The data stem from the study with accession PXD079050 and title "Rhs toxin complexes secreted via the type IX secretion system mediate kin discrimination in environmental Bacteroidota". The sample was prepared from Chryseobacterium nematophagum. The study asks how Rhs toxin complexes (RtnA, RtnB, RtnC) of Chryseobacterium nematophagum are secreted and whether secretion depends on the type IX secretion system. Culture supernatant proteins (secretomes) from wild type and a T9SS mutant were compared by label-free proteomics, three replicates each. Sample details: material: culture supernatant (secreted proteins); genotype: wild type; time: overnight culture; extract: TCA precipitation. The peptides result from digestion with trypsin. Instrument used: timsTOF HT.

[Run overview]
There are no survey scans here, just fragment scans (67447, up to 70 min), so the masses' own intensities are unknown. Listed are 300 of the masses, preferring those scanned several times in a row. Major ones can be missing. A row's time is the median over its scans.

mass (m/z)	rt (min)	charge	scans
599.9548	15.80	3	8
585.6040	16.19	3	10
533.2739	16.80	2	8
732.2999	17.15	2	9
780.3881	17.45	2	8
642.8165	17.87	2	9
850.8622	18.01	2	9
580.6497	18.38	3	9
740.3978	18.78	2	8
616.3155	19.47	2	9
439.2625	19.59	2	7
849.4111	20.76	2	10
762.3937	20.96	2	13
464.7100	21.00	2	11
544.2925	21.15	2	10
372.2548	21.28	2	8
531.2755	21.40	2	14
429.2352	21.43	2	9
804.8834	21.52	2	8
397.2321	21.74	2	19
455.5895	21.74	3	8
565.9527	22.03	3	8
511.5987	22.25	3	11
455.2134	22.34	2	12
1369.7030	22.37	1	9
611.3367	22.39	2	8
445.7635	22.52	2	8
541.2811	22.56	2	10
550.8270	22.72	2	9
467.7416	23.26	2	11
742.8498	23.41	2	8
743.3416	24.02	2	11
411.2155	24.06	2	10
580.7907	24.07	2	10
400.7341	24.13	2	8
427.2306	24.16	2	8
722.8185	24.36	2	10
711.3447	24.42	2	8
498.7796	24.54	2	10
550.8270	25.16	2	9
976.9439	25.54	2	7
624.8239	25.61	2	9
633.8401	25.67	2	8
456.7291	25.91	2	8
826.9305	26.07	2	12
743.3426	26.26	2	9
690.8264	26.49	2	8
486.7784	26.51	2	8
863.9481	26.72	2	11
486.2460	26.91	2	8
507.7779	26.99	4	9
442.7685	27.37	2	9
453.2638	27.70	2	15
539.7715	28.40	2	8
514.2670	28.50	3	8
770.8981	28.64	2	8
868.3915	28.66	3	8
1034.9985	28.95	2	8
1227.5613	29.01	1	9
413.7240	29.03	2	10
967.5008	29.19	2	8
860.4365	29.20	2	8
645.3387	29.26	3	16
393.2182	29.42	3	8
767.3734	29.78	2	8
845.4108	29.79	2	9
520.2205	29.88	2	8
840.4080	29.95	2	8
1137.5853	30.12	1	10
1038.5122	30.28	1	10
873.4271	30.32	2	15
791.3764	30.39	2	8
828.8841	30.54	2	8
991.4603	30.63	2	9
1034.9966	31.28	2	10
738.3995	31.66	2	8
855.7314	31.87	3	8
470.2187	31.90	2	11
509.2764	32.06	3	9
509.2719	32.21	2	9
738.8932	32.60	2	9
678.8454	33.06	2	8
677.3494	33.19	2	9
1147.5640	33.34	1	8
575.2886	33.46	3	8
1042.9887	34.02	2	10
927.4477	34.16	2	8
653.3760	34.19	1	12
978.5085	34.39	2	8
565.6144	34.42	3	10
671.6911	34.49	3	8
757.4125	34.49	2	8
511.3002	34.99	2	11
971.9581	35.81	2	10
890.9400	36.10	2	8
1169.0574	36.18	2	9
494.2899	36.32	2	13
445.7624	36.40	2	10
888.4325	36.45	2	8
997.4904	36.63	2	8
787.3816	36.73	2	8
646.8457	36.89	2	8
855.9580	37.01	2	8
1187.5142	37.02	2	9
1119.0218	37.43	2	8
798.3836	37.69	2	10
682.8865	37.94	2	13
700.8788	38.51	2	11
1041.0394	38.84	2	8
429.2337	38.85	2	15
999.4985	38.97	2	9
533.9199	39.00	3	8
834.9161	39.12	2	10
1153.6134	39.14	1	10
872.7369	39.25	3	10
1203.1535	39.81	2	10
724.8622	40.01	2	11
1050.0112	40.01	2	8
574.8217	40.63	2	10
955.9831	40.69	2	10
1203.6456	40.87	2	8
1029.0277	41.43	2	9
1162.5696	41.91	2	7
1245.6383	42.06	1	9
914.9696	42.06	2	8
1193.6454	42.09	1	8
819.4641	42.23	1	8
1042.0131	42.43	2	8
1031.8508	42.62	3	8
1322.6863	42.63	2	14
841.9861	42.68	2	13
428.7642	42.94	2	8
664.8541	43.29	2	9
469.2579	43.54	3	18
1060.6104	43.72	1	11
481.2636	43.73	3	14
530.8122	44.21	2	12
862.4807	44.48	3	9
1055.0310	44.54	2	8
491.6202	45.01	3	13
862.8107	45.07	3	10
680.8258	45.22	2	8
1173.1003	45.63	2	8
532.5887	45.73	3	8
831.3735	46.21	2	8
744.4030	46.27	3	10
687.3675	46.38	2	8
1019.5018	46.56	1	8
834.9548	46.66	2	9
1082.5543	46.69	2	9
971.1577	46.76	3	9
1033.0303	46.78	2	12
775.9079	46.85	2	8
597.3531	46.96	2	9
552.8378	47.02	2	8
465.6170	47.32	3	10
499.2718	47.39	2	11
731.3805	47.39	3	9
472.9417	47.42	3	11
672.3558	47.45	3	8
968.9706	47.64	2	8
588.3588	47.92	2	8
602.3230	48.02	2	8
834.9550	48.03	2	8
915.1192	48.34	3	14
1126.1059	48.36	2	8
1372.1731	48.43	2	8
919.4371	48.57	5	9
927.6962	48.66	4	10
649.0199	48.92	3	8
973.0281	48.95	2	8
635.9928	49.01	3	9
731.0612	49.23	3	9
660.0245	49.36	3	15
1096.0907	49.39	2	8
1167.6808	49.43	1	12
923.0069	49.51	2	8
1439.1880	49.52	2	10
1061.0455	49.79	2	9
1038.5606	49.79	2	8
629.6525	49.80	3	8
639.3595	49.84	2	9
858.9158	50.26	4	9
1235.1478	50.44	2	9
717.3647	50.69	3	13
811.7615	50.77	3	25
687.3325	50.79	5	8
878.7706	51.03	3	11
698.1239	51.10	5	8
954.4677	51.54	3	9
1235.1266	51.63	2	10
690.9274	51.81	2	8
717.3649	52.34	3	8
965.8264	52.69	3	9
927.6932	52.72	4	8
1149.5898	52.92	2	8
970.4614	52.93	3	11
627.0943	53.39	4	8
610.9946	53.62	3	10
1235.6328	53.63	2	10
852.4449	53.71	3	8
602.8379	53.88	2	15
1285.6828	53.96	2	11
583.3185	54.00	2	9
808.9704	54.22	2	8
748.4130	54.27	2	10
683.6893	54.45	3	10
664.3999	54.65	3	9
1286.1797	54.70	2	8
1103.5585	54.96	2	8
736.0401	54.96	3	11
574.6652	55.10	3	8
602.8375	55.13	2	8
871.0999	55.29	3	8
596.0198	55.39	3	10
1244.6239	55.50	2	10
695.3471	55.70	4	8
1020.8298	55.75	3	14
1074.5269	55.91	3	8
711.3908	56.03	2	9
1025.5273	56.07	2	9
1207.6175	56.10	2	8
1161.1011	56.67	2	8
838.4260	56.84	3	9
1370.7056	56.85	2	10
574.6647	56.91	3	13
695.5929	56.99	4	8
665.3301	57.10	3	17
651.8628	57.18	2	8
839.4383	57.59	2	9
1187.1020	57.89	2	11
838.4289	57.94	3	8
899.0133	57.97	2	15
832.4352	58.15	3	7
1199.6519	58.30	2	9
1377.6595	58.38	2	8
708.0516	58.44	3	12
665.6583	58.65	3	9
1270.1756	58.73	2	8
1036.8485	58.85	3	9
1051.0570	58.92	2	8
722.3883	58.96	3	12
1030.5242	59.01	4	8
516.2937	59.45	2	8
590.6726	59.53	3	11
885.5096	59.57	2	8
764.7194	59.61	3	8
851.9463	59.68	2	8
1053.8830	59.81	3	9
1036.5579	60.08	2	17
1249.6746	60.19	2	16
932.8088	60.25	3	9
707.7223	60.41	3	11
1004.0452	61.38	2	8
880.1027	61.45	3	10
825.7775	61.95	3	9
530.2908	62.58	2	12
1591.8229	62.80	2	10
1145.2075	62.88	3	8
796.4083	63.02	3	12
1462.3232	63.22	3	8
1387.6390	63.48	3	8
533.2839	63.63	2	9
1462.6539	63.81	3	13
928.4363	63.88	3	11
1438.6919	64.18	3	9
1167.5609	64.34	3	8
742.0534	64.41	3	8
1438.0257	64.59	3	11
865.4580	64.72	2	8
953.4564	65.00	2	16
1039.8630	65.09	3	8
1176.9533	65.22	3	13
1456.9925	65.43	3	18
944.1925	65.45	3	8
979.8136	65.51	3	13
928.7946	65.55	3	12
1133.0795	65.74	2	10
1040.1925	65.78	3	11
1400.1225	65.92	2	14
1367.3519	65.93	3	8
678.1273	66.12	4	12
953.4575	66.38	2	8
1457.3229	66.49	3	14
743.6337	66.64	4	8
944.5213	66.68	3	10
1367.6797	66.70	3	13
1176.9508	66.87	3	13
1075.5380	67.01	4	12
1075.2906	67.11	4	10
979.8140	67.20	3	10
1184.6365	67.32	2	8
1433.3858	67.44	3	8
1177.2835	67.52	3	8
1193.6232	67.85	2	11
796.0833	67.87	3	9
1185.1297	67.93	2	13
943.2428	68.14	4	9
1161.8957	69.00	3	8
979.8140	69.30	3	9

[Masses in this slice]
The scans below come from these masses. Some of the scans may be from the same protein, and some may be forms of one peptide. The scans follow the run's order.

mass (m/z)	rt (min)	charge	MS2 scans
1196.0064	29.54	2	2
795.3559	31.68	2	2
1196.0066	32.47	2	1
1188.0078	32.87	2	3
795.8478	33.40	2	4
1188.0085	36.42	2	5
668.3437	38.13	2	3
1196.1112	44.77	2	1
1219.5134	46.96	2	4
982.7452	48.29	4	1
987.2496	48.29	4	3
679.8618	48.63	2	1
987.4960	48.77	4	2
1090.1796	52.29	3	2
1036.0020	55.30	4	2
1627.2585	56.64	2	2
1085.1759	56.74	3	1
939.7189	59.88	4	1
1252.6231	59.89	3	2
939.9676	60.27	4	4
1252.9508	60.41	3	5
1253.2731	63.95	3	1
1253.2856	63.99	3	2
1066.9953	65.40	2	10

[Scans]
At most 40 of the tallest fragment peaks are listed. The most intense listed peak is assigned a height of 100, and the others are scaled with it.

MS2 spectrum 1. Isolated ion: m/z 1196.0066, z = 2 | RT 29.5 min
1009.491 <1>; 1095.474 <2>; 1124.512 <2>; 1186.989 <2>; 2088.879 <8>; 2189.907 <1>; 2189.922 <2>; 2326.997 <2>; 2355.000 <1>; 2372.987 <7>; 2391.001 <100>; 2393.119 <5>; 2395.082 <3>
Putative peptide: NSTPTM[+15.9949]C[+57.0215]EASTAN[+0.9840]GEVEDYAVK [possible]
Peak assignments: y9 (1009.491), y10 (1124.512), y19 (2088.879), y20 (2189.922), y20++ (1095.474), precursor-H2O++ (1186.989), precursor (2391.001)

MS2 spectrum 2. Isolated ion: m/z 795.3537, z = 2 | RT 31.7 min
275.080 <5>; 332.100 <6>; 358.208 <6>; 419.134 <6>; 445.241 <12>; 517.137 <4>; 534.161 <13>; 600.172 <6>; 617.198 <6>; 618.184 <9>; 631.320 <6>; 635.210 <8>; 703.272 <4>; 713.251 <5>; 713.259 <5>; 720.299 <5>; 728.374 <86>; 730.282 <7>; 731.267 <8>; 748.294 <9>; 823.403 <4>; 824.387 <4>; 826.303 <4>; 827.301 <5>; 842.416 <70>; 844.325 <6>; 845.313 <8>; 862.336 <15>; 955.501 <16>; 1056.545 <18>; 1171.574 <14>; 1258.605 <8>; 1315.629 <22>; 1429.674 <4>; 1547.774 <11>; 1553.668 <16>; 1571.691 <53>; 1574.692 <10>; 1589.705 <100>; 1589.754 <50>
Putative peptide: C[+57.0215]NGSDTINPWSNPK [confident]
Peak assignments: y3 (358.208), y4 (445.241), y5 (631.320), y6 (728.374), y7 (842.416), y8 (955.501), y9 (1056.545), y10 (1171.574), y11 (1258.605), y12 (1315.629), y13 (1429.674), b2 (275.080), b3 (332.100), b4 (419.134), b5 (534.161), b6 (635.210), b7 (748.294), b8 (862.336), b5-NH3 (517.137), b6-H2O (617.198), b6-NH3 (618.184), b7-H2O (730.282), b7-NH3 (731.267), b8-H2O (844.325), b8-NH3 (845.313), a7 (720.299), precursor (1589.705)

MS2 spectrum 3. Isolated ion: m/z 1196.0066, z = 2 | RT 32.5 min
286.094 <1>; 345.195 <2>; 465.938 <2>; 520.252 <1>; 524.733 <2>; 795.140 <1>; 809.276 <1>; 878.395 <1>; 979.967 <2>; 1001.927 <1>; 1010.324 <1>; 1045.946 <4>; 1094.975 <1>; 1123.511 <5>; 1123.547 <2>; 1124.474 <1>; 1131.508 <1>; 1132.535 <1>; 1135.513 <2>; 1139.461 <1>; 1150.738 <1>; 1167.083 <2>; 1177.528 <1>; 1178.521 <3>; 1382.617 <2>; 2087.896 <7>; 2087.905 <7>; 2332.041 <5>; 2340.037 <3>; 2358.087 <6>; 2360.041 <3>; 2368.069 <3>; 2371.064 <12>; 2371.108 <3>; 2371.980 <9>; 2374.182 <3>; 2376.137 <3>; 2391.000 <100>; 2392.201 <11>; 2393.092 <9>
Putative peptide: N[+0.9840]STPTM[+15.9949]C[+57.0215]EASTANGEVEDYAVK [possible]
Peak assignments: y10 (1123.511), y13 (1382.617), y19 (2087.896), y20++ (1094.975), b7 (809.276), y11-NH3 (1177.528)

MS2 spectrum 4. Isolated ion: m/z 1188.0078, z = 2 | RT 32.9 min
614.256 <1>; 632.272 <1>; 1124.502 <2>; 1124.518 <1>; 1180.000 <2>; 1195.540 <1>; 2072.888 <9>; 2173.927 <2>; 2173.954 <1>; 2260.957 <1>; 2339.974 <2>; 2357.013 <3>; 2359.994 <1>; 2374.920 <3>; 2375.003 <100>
Putative peptide: NSTPTMC[+57.0215]EASTAN[+0.9840]GEVEDYAVK [likely]
Peak assignments: y10 (1124.518), y11 (1195.540), y19 (2072.888), y20 (2173.927), y21 (2260.957), b6 (632.272), b6-H2O (614.256), precursor (2375.003)

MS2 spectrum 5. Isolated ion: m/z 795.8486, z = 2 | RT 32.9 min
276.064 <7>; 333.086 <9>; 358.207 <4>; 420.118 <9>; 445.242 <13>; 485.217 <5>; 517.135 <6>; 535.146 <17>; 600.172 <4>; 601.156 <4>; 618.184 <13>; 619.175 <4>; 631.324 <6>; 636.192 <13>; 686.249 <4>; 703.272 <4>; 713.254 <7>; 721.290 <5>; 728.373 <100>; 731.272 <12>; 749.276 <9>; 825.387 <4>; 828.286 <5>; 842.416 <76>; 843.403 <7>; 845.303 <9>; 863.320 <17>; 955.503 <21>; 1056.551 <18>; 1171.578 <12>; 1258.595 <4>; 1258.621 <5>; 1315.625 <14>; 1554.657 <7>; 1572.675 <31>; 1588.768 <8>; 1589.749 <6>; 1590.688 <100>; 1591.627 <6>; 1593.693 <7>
Compared with scan 2, this peptide measures about 0.99 Da heavier. The peaks in common include scan 2's y5, y6, y7, y8, y9, y10, y11 and y12. Shifted by that mass: that scan's b2 to 276.064, b3 to 333.086, b4 to 420.118, b5 to 535.146, b6 to 636.192.
Putative peptide: C[+57.0215]N[+0.9840]GSDTINPWSNPK [confident]
Peak assignments: y3 (358.207), y4 (445.242), y5 (631.324), y6 (728.373), y7 (842.416), y8 (955.503), y9 (1056.551), y10 (1171.578), y11 (1258.595), y12 (1315.625), b2 (276.064), b3 (333.086), b4 (420.118), b5 (535.146), b6 (636.192), b7 (749.276), b8 (863.320), y7-NH3 (825.387), b5-H2O (517.135), b6-H2O (618.184), b6-NH3 (619.175), b7-H2O (731.272), b8-H2O (845.303), precursor (1590.688), internal NPWS (485.217)

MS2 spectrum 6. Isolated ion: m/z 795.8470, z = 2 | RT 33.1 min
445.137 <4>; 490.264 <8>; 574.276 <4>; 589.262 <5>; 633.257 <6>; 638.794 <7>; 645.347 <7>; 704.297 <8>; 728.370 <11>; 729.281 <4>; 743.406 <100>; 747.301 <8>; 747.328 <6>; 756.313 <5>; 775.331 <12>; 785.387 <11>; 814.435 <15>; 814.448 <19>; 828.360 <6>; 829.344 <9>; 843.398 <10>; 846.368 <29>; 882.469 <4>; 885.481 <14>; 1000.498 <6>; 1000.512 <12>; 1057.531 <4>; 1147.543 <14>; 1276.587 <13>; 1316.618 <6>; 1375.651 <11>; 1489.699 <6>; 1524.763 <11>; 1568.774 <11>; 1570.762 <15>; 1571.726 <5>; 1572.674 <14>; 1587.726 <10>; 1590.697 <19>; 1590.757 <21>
Relative to scan 2, the neutral mass is about 0.99 Da heavier. Shared peaks include scan 2's y6. Moved by the same mass: that scan's y7 to 843.398, y9 to 1057.531, y12 to 1316.618.
Putative peptide: C[+57.0215]NGSDTIN[+0.9840]PWSNPK [probable]
Peak assignments: y6 (728.370), y7 (843.398), y9 (1057.531), y12 (1316.618)

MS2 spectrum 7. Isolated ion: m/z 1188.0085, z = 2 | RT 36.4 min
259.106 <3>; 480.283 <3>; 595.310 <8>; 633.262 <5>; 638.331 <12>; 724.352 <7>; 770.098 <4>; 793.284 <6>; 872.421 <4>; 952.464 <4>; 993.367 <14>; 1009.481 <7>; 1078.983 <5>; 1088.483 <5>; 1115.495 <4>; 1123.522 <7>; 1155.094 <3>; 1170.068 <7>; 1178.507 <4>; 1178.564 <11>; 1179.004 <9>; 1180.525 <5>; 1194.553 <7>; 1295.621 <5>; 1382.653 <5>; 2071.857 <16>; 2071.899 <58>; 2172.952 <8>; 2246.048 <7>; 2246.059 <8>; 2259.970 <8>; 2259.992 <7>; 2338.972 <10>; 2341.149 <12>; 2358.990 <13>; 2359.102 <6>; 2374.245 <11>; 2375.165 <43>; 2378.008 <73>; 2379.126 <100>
Putative peptide: N[+0.9840]STPTMC[+57.0215]EASTANGEVEDYAVK [probable]
Peak assignments: y4 (480.283), y5 (595.310), y6 (724.352), y8 (952.464), y9 (1009.481), y10 (1123.522), y11 (1194.553), y12 (1295.621), y13 (1382.653), y19 (2071.899), y20 (2172.952), y21 (2259.970), b6 (633.262), b7 (793.284), b9 (993.367), precursor-H2O++ (1179.004)

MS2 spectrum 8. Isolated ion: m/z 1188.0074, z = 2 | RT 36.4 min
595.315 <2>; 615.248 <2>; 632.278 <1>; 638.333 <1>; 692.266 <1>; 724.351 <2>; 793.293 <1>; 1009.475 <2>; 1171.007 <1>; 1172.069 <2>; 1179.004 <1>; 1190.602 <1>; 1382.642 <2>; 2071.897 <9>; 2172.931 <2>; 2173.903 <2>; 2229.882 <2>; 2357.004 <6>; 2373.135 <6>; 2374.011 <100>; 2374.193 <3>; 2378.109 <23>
Same precursor as scan 7 and at about the same time. Shared peaks include that scan's b7, y5, y6, y9, y13, y19 and y20.
Putative peptide: N[+0.9840]STPTMC[+57.0215]EASTANGEVEDYAVK [likely] or NSTPTMC[+57.0215]EASTANGEVEDYAVK as its M+1 isotope [unlikely]
Peak assignments for the first candidate: y5 (595.315), y6 (724.351), y9 (1009.475), y13 (1382.642), y19 (2071.897), y20 (2172.931), b7 (793.293), b6-H2O (615.248), precursor-H2O++ (1179.004)

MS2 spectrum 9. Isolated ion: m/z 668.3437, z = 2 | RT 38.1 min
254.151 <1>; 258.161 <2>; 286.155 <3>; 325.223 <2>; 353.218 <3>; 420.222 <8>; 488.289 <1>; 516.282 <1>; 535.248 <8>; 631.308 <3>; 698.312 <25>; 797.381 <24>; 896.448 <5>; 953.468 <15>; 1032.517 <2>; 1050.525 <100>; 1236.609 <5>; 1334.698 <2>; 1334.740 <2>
Putative peptide: VWPGVVYDSGTR [confident]
Peak assignments: y4 (420.222), y5 (535.248), y6 (698.312), y7 (797.381), y8 (896.448), y9 (953.468), y10 (1050.525), y11 (1236.609), b2 (286.155), y10-H2O (1032.517), a2 (258.161), internal PGV (254.151), internal PGVV (353.218), internal PGVVY (516.282), internal PGVVYD (631.308)

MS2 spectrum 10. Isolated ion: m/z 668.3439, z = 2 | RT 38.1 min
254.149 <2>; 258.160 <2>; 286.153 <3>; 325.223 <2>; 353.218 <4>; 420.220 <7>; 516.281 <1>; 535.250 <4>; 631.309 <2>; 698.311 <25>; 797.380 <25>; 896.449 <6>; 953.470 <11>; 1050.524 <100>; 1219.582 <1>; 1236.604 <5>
The same precursor as scan 9 and at about the same time. Recurring here: scan 9's y4, y5, y6, y7, y8, y9, y10 and y11.
Putative peptide: VWPGVVYDSGTR [confident]
Peak assignments: y4 (420.220), y5 (535.250), y6 (698.311), y7 (797.380), y8 (896.449), y9 (953.470), y10 (1050.524), y11 (1236.604), b2 (286.153), y11-NH3 (1219.582), a2 (258.160), internal PGV (254.149), internal PGVV (353.218), internal PGVVY (516.281), internal PGVVYD (631.309)

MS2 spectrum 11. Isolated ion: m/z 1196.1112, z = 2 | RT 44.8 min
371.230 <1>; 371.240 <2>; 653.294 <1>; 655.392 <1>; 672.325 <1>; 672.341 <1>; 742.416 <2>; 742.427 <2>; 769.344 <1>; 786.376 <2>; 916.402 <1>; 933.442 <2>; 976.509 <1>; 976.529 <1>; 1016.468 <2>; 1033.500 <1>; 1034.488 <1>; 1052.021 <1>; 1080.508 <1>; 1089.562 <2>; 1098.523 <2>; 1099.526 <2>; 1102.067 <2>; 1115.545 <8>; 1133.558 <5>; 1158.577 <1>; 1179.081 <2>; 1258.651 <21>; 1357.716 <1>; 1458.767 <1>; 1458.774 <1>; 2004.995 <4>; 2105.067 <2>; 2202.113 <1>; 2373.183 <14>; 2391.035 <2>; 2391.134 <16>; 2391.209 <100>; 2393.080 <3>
Putative peptide: TSVVGNNNFTVPANAYSGNLPVR [confident]
Peak assignments: y3 (371.240), y6 (655.392), y7 (742.416), y9 (976.529), y12 (1258.651), y13 (1357.716), y14 (1458.767), y19 (2004.995), y21++ (1102.067), b7 (672.325), b8 (786.376), b9 (933.442), b10 (1034.488), b11 (1133.558), b8-NH3 (769.344), b9-NH3 (916.402), b10-H2O (1016.468), b11-H2O (1115.545), precursor (2391.209)

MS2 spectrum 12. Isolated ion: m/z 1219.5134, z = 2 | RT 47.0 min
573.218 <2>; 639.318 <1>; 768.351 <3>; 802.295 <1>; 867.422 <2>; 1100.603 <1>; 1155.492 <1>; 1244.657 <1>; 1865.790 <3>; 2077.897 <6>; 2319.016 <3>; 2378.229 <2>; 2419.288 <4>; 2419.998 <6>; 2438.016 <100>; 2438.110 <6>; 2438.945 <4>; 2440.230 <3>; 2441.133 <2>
Putative peptide: ESGSPDPC[+57.0215]GSFTYGEVEDYSVR [possible]
Peak assignments: y5 (639.318), y6 (768.351), y7 (867.422), y16 (1865.790), y18 (2077.897), b6 (573.218), precursor (2438.016)

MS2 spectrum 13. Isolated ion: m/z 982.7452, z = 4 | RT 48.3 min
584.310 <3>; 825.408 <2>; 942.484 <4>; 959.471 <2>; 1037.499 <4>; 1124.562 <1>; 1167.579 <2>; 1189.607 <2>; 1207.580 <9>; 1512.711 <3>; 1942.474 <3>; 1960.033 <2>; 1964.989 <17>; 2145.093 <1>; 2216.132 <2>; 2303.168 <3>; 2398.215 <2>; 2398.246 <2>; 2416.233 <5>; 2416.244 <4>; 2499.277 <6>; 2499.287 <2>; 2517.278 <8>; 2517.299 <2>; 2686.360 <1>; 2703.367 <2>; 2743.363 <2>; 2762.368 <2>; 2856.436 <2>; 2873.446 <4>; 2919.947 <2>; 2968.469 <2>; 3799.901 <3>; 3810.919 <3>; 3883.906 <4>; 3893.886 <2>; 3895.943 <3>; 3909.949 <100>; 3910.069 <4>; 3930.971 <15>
Putative peptide: LRPC[+57.0215]NTTVPGAPTVSGITHNAASITWTSPGDTT[-18.0106]YFVR [unlikely] or LRPC[+57.0215]NTTVPGAPTVSGITHNAASITWTSPGDT[-18.0106]TYFVR [unlikely] or LRPC[+57.0215]NTTVPGAPTVSGITHNAASITWTSPGD[-18.0106]TTYFVR [unlikely]
Peak assignments for the first candidate: y4 (584.310), y9 (1037.499), y13 (1512.711), b8 (942.484), b11 (1167.579), b19 (1960.033), b21 (2145.093), b22 (2216.132), b23 (2303.168), b24 (2416.244), b25 (2517.278), b26 (2703.367), y11-H2O (1207.580), y26-H2O (2743.363), y29-H2O (2968.469), b7-H2O (825.408), b24-H2O (2398.215), b25-H2O (2499.277), b26-NH3 (2686.360), b28-H2O (2873.446)

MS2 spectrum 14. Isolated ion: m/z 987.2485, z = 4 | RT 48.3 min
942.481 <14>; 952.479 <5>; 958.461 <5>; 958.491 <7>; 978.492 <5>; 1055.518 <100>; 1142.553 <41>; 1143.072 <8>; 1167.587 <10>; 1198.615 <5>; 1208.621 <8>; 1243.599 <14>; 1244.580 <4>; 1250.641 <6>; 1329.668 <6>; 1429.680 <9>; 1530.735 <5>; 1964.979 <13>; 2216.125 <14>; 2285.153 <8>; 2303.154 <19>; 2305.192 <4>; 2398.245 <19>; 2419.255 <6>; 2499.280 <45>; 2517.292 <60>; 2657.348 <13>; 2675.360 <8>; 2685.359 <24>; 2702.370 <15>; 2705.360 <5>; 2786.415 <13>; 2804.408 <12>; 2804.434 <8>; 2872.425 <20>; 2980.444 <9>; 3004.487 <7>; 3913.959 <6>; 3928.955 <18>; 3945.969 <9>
Putative peptide: LRPC[+57.0215]NTTVPGAPTVSGITHNAASITWTSPGDTTYFVR [probable]
Peak assignments: y8 (958.461), y9 (1055.518), y10 (1142.553), y11 (1243.599), y12 (1429.680), y13 (1530.735), y29 (3004.487), b8 (942.481), b11 (1167.587), b22 (2216.125), b23 (2303.154), b24++ (1208.621), b25 (2517.292), b27 (2804.408), b23-H2O (2285.153), b23-H2O++ (1143.072), b24-H2O (2398.245), b25-H2O (2499.280), b25-NH3++ (1250.641), b26-H2O (2685.359), b27-H2O (2786.415), precursor (3945.969)

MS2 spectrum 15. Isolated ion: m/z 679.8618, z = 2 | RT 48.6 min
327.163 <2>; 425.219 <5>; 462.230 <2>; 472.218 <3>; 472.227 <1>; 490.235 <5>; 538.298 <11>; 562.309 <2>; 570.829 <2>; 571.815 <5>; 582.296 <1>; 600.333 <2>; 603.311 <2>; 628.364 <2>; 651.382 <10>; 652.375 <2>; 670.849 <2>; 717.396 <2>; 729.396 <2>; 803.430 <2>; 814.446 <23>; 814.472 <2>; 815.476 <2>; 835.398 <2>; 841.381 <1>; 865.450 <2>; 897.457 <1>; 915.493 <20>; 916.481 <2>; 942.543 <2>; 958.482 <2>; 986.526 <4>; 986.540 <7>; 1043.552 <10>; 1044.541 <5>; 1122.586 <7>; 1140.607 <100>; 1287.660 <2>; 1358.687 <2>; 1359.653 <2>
Putative peptide: AFPGATYILSYR [confident]
Peak assignments: y3 (425.219), y4 (538.298), y5 (651.382), y6 (814.446), y7 (915.493), y8 (986.526), y9 (1043.552), y10 (1140.607), y10-H2O (1122.586), precursor-H2O++ (670.849), internal PGATYI (603.311)

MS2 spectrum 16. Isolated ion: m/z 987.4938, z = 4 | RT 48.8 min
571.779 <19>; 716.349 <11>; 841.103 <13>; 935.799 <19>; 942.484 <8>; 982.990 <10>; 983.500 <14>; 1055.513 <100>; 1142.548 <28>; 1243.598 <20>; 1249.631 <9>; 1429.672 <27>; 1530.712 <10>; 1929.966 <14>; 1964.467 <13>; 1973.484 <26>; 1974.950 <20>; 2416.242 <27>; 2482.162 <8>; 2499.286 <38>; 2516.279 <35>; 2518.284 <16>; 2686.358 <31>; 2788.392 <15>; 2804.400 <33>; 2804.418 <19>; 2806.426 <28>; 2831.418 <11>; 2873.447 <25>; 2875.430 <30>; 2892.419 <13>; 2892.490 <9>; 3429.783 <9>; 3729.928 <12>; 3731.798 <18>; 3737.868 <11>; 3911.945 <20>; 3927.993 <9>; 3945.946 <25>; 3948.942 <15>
Putative peptide: LRPC[+57.0215]NTTVPGAPTVSGITHNAASITWTSPGDTTYFVR as its M+1 isotope [unlikely] or LRPC[+57.0215]NTTVPGAPTVSGITHN[+0.9840]AASITWTSPGDTTYFVR [unlikely]
Peak assignments for the first candidate: y9 (1055.513), y10 (1142.548), y10++ (571.779), y11 (1243.598), y12 (1429.672), y13 (1530.712), b8 (942.484), b24 (2416.242), b27 (2804.418), b25-H2O (2499.286), b26-NH3 (2686.358), b28-H2O (2873.447), precursor-NH3++++ (982.990), precursor++ (1973.484), precursor (3945.946)

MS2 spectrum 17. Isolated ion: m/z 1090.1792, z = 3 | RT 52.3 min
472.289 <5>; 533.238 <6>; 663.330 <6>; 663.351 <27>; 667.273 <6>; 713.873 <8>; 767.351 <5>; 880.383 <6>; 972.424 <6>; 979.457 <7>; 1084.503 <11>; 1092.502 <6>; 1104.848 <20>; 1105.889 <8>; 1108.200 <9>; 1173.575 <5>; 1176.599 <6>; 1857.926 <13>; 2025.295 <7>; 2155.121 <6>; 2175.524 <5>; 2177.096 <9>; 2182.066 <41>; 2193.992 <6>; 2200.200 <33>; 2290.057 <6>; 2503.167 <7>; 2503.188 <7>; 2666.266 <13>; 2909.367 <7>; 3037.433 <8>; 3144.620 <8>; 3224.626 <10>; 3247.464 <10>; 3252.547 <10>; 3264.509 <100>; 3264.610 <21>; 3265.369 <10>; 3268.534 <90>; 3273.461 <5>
Putative peptide: YEM[+15.9949]QVVNVC[+57.0215]NGTPGNYTPPYFFTTPTVR [probable]
Peak assignments: y4 (472.289), y11++ (663.351), y12++ (713.873), y16 (1857.926), y20 (2290.057), y22 (2503.167), b5 (667.273), b7 (880.383), b8 (979.457), precursor-NH3+++ (1084.503)

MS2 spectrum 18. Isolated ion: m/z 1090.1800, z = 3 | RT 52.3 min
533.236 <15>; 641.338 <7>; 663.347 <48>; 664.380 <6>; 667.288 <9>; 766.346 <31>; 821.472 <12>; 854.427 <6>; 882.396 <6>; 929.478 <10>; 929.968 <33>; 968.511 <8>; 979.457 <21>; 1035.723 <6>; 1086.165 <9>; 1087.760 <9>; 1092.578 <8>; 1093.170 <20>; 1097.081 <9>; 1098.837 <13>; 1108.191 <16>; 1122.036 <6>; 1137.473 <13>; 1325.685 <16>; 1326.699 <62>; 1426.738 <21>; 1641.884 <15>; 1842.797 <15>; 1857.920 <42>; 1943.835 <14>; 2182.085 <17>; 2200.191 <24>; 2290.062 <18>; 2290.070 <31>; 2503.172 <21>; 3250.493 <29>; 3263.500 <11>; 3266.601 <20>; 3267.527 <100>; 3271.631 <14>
The same precursor as scan 17 and at about the same time. Shared peaks include scan 17's b5, b8, y11++, y16, y20 and y22.
Putative peptide: YEM[+15.9949]QVVNVC[+57.0215]NGTPGNYTPPYFFTTPTVR [probable]
Peak assignments: y8 (968.511), y11 (1325.685), y11++ (663.347), y12 (1426.738), y16 (1857.920), y16++ (929.478), y20 (2290.062), y22 (2503.172), b5 (667.288), b6 (766.346), b8 (979.457), b16 (1842.797), b17 (1943.835), internal PGNYT (533.236)

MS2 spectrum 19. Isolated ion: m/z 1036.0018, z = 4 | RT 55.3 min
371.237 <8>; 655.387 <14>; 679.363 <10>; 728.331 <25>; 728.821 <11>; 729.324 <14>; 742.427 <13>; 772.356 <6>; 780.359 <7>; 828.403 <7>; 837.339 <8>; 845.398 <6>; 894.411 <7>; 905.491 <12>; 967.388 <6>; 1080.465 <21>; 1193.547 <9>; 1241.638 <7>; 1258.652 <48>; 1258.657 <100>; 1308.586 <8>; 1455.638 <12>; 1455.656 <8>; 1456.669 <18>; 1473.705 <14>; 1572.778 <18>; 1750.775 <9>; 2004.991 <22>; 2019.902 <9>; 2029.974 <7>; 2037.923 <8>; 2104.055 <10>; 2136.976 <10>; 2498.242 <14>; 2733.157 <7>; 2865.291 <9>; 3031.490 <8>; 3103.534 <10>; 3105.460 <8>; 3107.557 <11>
Compared with scan 11, this peptide measures about 1749.77 Da heavier. Shared peaks include scan 11's y3, y6, y7, y12 and y19.
Putative peptide: NGTFEASEMILDSPSNGTSVVGNNNFTVPANAYSGNLPVR [probable]
Peak assignments: y3 (371.237), y6 (655.387), y7 (742.427), y8 (905.491), y12 (1258.652), y13++ (679.363), y19 (2004.991), y20 (2104.055), b9 (967.388), b10 (1080.465), b11 (1193.547), b12 (1308.586), b17 (1750.775), b20 (2037.923), b21 (2136.976), y12-NH3 (1241.638), b20-H2O (2019.902), b28-H2O (2865.291)

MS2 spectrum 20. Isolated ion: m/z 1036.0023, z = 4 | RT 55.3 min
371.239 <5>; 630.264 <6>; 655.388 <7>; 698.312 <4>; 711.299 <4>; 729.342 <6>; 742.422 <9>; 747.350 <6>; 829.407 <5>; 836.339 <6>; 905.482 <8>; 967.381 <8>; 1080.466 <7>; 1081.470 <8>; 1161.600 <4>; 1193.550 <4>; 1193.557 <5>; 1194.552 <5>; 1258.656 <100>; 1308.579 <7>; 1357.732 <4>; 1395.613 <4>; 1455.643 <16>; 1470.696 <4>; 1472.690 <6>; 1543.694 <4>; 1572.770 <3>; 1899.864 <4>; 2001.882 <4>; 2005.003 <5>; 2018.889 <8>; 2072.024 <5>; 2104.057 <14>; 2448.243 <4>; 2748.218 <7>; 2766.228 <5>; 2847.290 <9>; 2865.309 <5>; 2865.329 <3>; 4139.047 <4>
Same precursor as scan 19 and at about the same time. Shared peaks include that scan's b12, y3, y6, y7, y8, y12, y19 and y20.
Putative peptide: NGTFEASEMILDSPSNGTSVVGNNNFTVPANAYSGNLPVR [probable]
Peak assignments: y3 (371.239), y6 (655.388), y7 (742.422), y8 (905.482), y11 (1161.600), y12 (1258.656), y13 (1357.732), y19 (2005.003), y20 (2104.057), y24 (2448.243), b8 (836.339), b9 (967.381), b10 (1080.466), b11 (1193.550), b12 (1308.579), b13 (1395.613), b27-H2O (2766.228), b28-H2O (2865.309), b10 iso1 (1081.470), b11 iso1 (1194.552)

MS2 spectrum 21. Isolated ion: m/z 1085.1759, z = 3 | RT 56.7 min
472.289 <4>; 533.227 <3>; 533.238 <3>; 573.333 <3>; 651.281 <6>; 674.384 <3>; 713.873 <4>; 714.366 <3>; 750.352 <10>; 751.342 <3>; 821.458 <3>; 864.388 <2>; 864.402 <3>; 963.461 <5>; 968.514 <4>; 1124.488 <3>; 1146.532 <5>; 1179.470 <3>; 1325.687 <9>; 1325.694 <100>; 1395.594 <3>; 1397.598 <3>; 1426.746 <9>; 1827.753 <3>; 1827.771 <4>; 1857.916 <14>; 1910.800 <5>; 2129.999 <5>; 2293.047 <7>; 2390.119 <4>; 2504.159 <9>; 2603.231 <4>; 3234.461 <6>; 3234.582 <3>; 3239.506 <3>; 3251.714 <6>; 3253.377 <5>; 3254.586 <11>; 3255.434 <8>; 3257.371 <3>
Against scan 17, this peptide measures about 15.01 Da lighter. Shared peaks include that scan's y4, y12++ and y16.
Putative peptide: YEMQVVNVC[+57.0215]N[+0.9840]GTPGNYTPPYFFTTPTVR [probable]
Peak assignments: y4 (472.289), y5 (573.333), y6 (674.384), y7 (821.458), y8 (968.514), y11 (1325.687), y12 (1426.746), y12++ (713.873), y16 (1857.916), y21 (2390.119), y22 (2504.159), y23 (2603.231), b5 (651.281), b6 (750.352), b7 (864.388), b8 (963.461), b16 (1827.771), b17-H2O (1910.800), internal PGNYT (533.238)

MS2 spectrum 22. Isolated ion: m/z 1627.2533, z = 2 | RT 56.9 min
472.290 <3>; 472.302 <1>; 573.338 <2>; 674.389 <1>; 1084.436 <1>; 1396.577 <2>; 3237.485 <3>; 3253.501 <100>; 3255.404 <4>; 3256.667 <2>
Putative peptide: YEMQVVNVC[+57.0215]N[+0.9840]GTPGNYTPPYFFTTPTVR [possible] or YEMQVVN[+0.9840]VC[+57.0215]NGTPGNYTPPYFFTTPTVR [unlikely]
Peak assignments for the first candidate: y4 (472.290), y5 (573.338), y6 (674.389), b12 (1396.577), precursor (3253.501)

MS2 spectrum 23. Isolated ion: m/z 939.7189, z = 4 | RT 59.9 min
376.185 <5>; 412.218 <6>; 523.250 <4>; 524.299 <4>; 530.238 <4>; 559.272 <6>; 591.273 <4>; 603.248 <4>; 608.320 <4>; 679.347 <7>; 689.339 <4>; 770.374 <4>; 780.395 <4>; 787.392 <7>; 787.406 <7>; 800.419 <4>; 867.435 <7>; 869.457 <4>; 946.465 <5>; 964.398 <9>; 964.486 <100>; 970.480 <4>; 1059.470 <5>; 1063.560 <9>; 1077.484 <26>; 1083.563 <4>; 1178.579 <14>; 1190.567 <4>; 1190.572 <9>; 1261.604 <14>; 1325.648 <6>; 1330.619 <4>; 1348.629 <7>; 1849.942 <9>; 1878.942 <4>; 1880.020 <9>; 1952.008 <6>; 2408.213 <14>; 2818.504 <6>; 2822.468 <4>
Putative peptide: NGTFEASEQILASPTSTATPVTNLFDVPSTAYNGVR [probable]
Peak assignments: y5 (608.320), y6 (679.347), y7 (780.395), y8 (867.435), y9 (964.486), y10 (1063.560), y11 (1178.579), y12 (1325.648), y17 (1849.942), y23 (2408.213), b9 (964.398), b10 (1077.484), b11 (1190.567), b12 (1261.604), b13 (1348.629), y9-H2O (946.465), b6-NH3 (603.248), b10-H2O (1059.470), b13-H2O (1330.619), internal LFD (376.185), internal PVTN (412.218), internal PTSTAT (559.272)

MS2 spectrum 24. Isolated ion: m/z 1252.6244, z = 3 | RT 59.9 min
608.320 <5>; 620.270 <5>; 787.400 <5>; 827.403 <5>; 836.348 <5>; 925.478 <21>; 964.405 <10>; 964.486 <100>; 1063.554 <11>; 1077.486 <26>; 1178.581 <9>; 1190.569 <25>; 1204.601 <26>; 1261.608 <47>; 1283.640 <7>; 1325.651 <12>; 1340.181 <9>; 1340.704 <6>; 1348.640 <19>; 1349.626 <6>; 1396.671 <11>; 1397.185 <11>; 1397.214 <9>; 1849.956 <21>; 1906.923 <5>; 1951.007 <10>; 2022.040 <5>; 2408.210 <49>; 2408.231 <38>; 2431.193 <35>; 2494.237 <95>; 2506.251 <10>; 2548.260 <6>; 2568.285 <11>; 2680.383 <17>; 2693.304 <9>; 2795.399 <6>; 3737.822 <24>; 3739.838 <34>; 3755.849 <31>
The same neutral mass as scan 23, in a different charge state and at about the same time. The peaks in common include scan 23's b13, y5, y9, y10, y11, y12, y17 and y23.
Putative peptide: NGTFEASEQILASPTSTATPVTNLFDVPSTAYNGVR [probable]
Peak assignments: y5 (608.320), y9 (964.486), y10 (1063.554), y11 (1178.581), y12 (1325.651), y17 (1849.956), y17++ (925.478), y18 (1951.007), y19 (2022.040), y23 (2408.210), y23++ (1204.601), y25++ (1283.640), y26++ (1340.181), b6 (620.270), b8 (836.348), b9 (964.405), b10 (1077.486), b11 (1190.569), b12 (1261.608), b13 (1348.640), b19 (1906.923), b24 (2431.193), b26 (2693.304), y25-H2O (2548.260), precursor (3755.849)

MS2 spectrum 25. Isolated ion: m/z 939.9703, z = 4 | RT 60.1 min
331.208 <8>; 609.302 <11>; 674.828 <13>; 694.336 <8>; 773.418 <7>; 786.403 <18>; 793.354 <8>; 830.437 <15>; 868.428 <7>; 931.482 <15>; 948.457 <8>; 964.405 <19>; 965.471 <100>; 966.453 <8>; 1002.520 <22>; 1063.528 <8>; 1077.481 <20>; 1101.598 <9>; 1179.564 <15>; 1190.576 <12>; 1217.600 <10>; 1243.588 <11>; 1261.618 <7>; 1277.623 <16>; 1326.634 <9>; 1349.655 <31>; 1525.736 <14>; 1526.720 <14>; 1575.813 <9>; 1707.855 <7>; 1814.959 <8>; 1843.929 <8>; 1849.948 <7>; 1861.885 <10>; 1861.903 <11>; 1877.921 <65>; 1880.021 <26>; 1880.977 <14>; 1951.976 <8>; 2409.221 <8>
Compared with scan 24, the neutral mass is about 1.00 Da heavier. Shared peaks include scan 24's b9, b10, b11 and b12. Shifted by that mass: scan 24's y9 to 965.471, y11 to 1179.564, y12 to 1326.634, y18 to 1951.976, y23 to 2409.221.
Putative peptide: NGTFEASEQILASPTSTATPVTNLFDVPSTAYN[+0.9840]GVR [probable]
Peak assignments: y3 (331.208), y5 (609.302), y8 (868.428), y9 (965.471), y11 (1179.564), y12 (1326.634), y18 (1951.976), y23 (2409.221), b9 (964.405), b10 (1077.481), b11 (1190.576), b12 (1261.618), y9-NH3 (948.457), b12-H2O (1243.588)

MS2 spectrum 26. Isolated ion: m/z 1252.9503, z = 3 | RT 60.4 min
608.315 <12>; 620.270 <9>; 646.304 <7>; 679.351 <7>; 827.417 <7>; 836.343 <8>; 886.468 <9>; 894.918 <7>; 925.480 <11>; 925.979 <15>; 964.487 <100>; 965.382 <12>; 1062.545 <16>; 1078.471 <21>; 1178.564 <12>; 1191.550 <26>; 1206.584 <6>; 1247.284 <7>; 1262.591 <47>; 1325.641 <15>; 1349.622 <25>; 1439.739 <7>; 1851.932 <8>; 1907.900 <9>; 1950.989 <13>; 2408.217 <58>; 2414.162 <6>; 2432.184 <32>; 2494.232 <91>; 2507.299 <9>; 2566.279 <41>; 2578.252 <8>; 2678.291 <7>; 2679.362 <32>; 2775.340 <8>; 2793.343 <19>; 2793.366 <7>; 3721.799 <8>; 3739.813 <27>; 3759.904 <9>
Against scan 24, this peptide measures about 0.98 Da heavier. Recurring here: scan 24's b6, b8, y5, y9, y12, y17++, y18 and y23. Moved by the same mass: scan 24's b9 to 965.382, b10 to 1078.471, b11 to 1191.550, b12 to 1262.591, b13 to 1349.622.
Putative peptide: NGTFEASEQ[+0.9840]ILASPTSTATPVTNLFDVPSTAYNGVR [probable]
Peak assignments: y5 (608.315), y6 (679.351), y9 (964.487), y12 (1325.641), y15++ (827.417), y17++ (925.480), y18 (1950.989), y23 (2408.217), y25 (2566.279), y26 (2679.362), b6 (620.270), b8 (836.343), b9 (965.382), b10 (1078.471), b11 (1191.550), b12 (1262.591), b13 (1349.622), b19 (1907.900), b24 (2432.184), b27 (2793.343), b24-H2O (2414.162), b27-H2O (2775.340), precursor-NH3+++ (1247.284), y17++ iso1 (925.979)

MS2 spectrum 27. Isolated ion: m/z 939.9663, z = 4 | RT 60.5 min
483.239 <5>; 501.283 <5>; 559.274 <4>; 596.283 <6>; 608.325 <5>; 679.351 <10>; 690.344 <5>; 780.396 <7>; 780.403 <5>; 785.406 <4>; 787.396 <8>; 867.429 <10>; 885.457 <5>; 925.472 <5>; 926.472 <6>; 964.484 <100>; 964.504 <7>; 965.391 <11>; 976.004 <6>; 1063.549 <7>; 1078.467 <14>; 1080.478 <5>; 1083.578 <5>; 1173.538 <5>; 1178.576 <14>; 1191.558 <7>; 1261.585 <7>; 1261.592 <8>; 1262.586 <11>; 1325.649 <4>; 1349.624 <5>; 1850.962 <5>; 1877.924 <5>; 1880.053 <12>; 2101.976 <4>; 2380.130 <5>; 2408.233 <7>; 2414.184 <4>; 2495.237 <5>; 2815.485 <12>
The same neutral mass as scan 26, in a different charge state and at about the same time. A modification may sit on another residue here, which would move the fragments between the two sites. The peaks in common include scan 26's b12, b13, y5, y6, y9, y12, y17++ and y23.
Putative peptide: N[+0.9840]GTFEASEQILASPTSTATPVTNLFDVPSTAYNGVR [likely] or NGTFEASEQ[+0.9840]ILASPTSTATPVTNLFDVPSTAYNGVR [unlikely]
Peak assignments for the first candidate: y5 (608.325), y6 (679.351), y7 (780.403), y8 (867.429), y9 (964.484), y10 (1063.549), y11 (1178.576), y12 (1325.649), y17++ (925.472), y18++ (976.004), y23 (2408.233), y24 (2495.237), b9 (965.391), b10 (1078.467), b11 (1191.558), b12 (1262.586), b13 (1349.624), b11-H2O (1173.538), b24-H2O (2414.184), internal PTSTAT (559.274)

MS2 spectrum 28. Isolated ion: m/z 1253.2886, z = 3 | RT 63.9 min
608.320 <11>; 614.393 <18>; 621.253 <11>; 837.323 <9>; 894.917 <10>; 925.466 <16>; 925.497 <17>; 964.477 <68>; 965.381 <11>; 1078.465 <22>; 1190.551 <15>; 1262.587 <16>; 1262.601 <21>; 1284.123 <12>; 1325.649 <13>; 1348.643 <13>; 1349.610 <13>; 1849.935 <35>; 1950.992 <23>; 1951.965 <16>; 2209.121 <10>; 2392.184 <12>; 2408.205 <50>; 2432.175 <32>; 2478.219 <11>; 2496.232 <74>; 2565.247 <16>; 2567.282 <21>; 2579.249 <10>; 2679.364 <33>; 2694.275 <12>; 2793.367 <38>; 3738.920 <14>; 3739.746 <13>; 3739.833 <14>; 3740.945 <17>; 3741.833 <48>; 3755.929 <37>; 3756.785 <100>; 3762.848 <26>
Putative peptide: N[+0.9840]GTFEASEQILASPTSTATPVTNLFDVPSTAYNGVR as its M+1 isotope [probable]
Peak assignments: y5 (608.320), y9 (964.477), y12 (1325.649), y17 (1849.935), y17++ (925.466), y18 (1950.992), y23 (2408.205), y26 (2679.364), b6 (621.253), b8 (837.323), b9 (965.381), b10 (1078.465), b12 (1262.587), b13 (1349.610), b24 (2432.175), b25 (2579.249), b26 (2694.275), b27 (2793.367), y24-NH3 (2478.219)

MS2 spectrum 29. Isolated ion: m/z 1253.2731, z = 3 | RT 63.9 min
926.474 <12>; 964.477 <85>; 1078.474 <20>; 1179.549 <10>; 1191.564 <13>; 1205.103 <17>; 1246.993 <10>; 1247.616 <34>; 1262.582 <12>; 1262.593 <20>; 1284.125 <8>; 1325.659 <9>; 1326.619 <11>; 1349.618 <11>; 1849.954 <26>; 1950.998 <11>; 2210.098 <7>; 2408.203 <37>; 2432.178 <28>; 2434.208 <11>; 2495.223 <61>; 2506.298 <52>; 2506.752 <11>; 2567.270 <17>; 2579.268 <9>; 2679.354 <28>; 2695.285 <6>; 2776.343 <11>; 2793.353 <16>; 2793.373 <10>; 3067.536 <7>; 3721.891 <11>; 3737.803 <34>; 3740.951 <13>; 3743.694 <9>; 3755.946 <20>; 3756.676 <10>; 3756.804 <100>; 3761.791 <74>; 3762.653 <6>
Putative peptide: N[+0.9840]GTFEASEQILASPTSTATPVTNLFDVPSTAYNGVR as its M+1 isotope [possible] or N[+0.9840]GTFEASEQILASPTSTATPVTN[+0.9840]LFDVPSTAYNGVR [unlikely] or NGTFEASEQ[+0.9840]ILASPTSTATPVTN[+0.9840]LFDVPSTAYNGVR [unlikely]
Peak assignments for the first candidate: y9 (964.477), y12 (1325.659), y17 (1849.954), y18 (1950.998), y21 (2210.098), y23 (2408.203), y24 (2495.223), y26 (2679.354), b10 (1078.474), b11 (1191.564), b12 (1262.593), b13 (1349.618), b24 (2432.178), b25 (2579.268), b27 (2793.353), b27-NH3 (2776.343)

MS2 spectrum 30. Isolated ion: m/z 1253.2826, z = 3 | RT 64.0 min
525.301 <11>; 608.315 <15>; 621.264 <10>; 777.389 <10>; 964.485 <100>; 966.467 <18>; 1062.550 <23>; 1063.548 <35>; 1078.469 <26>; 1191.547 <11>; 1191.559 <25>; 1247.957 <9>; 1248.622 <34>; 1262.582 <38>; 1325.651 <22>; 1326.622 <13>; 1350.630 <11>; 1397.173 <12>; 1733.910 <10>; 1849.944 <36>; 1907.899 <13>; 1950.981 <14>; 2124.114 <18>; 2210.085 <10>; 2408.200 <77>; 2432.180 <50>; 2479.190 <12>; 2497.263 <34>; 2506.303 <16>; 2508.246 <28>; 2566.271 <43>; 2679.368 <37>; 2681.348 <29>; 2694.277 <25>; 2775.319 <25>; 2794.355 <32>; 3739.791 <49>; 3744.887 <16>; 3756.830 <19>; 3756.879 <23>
Putative peptide: N[+0.9840]GTFEASEQILASPTSTATPVTNLFDVPSTAYNGVR as its M+1 isotope [possible] or NGTFEASEQ[+0.9840]ILASPTSTATPVTNLFDVPSTAYNGVR as its M+1 isotope [unlikely]
Peak assignments for the first candidate: y5 (608.315), y9 (964.485), y10 (1063.548), y12 (1325.651), y17 (1849.944), y18 (1950.981), y21 (2210.085), y23 (2408.200), y25 (2566.271), y26 (2679.368), b10 (1078.469), b11 (1191.547), b12 (1262.582), b19 (1907.899), b24 (2432.180), b26 (2694.277), b27-H2O (2775.319), precursor (3756.830), internal PVTNL (525.301)

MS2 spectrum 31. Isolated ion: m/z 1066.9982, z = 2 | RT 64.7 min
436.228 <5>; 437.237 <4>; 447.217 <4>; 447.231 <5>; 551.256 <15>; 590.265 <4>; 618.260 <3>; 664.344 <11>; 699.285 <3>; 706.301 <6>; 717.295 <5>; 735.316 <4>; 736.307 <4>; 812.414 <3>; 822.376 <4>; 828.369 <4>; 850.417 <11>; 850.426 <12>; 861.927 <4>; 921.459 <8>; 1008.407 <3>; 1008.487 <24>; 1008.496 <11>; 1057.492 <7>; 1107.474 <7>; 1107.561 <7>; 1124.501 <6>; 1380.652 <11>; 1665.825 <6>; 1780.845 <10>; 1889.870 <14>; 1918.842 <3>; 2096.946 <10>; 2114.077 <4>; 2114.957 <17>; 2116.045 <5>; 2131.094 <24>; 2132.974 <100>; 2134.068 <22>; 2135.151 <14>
Putative peptide: GWTGSTYSDAVSAWIDFNR [confident]
Peak assignments: y3 (436.228), y4 (551.256), y5 (664.344), y6 (850.417), y7 (921.459), y8 (1008.487), y9 (1107.561), y12 (1380.652), y17 (1889.870), b6 (590.265), b7-H2O (735.316), b10-H2O (1008.407), b11-H2O (1107.474), precursor (2132.974)

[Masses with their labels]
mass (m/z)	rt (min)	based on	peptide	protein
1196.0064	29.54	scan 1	NSTPTM[+15.9949]C[+57.0215]EASTAN[+0.9840]GEVEDYAVK (uncertain)	T9SS C-terminal target domain-containing protein (A0A3M7L956), if the peptide is right
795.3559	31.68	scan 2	C[+57.0215]NGSDTINPWSNPK	T9SS C-terminal target domain-containing protein (A0A3M7L956)
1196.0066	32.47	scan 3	N[+0.9840]STPTM[+15.9949]C[+57.0215]EASTANGEVEDYAVK (uncertain)	T9SS C-terminal target domain-containing protein (A0A3M7L956), if the peptide is right
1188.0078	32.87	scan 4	NSTPTMC[+57.0215]EASTAN[+0.9840]GEVEDYAVK (uncertain)	T9SS C-terminal target domain-containing protein (A0A3M7L956), if the peptide is right
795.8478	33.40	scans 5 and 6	C[+57.0215]N[+0.9840]GSDTINPWSNPK	T9SS C-terminal target domain-containing protein (A0A3M7L956)
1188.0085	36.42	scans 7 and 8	N[+0.9840]STPTMC[+57.0215]EASTANGEVEDYAVK	T9SS C-terminal target domain-containing protein (A0A3M7L956)
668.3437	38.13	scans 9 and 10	VWPGVVYDSGTR	T9SS C-terminal target domain-containing protein (A0A3M7L956)
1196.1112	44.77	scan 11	TSVVGNNNFTVPANAYSGNLPVR	T9SS C-terminal target domain-containing protein (A0A3M7L956)
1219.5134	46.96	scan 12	ESGSPDPC[+57.0215]GSFTYGEVEDYSVR (uncertain)	T9SS C-terminal target domain-containing protein (A0A3M7L956), if the peptide is right
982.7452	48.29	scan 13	LRPC[+57.0215]NTTVPGAPTVSGITHNAASITWTSPGDTT[-18.0106]YFVR (only a guess)	T9SS C-terminal target domain-containing protein (A0A3M7L956), if the peptide is right
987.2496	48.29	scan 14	LRPC[+57.0215]NTTVPGAPTVSGITHNAASITWTSPGDTTYFVR	T9SS C-terminal target domain-containing protein (A0A3M7L956)
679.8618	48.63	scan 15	AFPGATYILSYR	T9SS C-terminal target domain-containing protein (A0A3M7L956)
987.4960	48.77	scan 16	LRPC[+57.0215]NTTVPGAPTVSGITHNAASITWTSPGDTTYFVR as its M+1 isotope (only a guess)	T9SS C-terminal target domain-containing protein (A0A3M7L956), if the peptide is right
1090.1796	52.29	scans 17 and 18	YEM[+15.9949]QVVNVC[+57.0215]NGTPGNYTPPYFFTTPTVR	T9SS C-terminal target domain-containing protein (A0A3M7L956)
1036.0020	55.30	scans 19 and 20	NGTFEASEMILDSPSNGTSVVGNNNFTVPANAYSGNLPVR	T9SS C-terminal target domain-containing protein (A0A3M7L956)
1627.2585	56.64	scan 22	YEMQVVNVC[+57.0215]N[+0.9840]GTPGNYTPPYFFTTPTVR (only a guess)	T9SS C-terminal target domain-containing protein (A0A3M7L956), if the peptide is right
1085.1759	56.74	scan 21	YEMQVVNVC[+57.0215]N[+0.9840]GTPGNYTPPYFFTTPTVR	T9SS C-terminal target domain-containing protein (A0A3M7L956)
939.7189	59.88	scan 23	NGTFEASEQILASPTSTATPVTNLFDVPSTAYNGVR	T9SS C-terminal target domain-containing protein (A0A3M7L956)
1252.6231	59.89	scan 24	NGTFEASEQILASPTSTATPVTNLFDVPSTAYNGVR	T9SS C-terminal target domain-containing protein (A0A3M7L956)
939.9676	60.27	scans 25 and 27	NGTFEASEQILASPTSTATPVTNLFDVPSTAYN[+0.9840]GVR	T9SS C-terminal target domain-containing protein (A0A3M7L956)
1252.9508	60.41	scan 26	NGTFEASEQ[+0.9840]ILASPTSTATPVTNLFDVPSTAYNGVR	T9SS C-terminal target domain-containing protein (A0A3M7L956)
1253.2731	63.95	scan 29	N[+0.9840]GTFEASEQILASPTSTATPVTNLFDVPSTAYNGVR as its M+1 isotope (uncertain)	T9SS C-terminal target domain-containing protein (A0A3M7L956), if the peptide is right
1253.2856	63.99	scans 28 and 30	N[+0.9840]GTFEASEQILASPTSTATPVTNLFDVPSTAYNGVR as its M+1 isotope	T9SS C-terminal target domain-containing protein (A0A3M7L956)
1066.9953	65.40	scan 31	GWTGSTYSDAVSAWIDFNR	T9SS C-terminal target domain-containing protein (A0A3M7L956)

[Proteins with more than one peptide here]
- Scans 2, 5, 6, 7, 8, 9, 10, 11, 14, 15, 17, 18, 19, 20, 21, 23, 24, 25, 26, 27, 28, 30 and 31: 10 peptides of T9SS C-terminal target domain-containing protein (D1632_17425, A0A3M7L956). These scans cover residues 643-654, 662-701, 896-950, 961-1019, 1158-1171, 1202-1213 and 1241-1268 of its 1504 residues. Scans 1, 3, 4, 12, 13, 16, 22 and 29 may belong here too.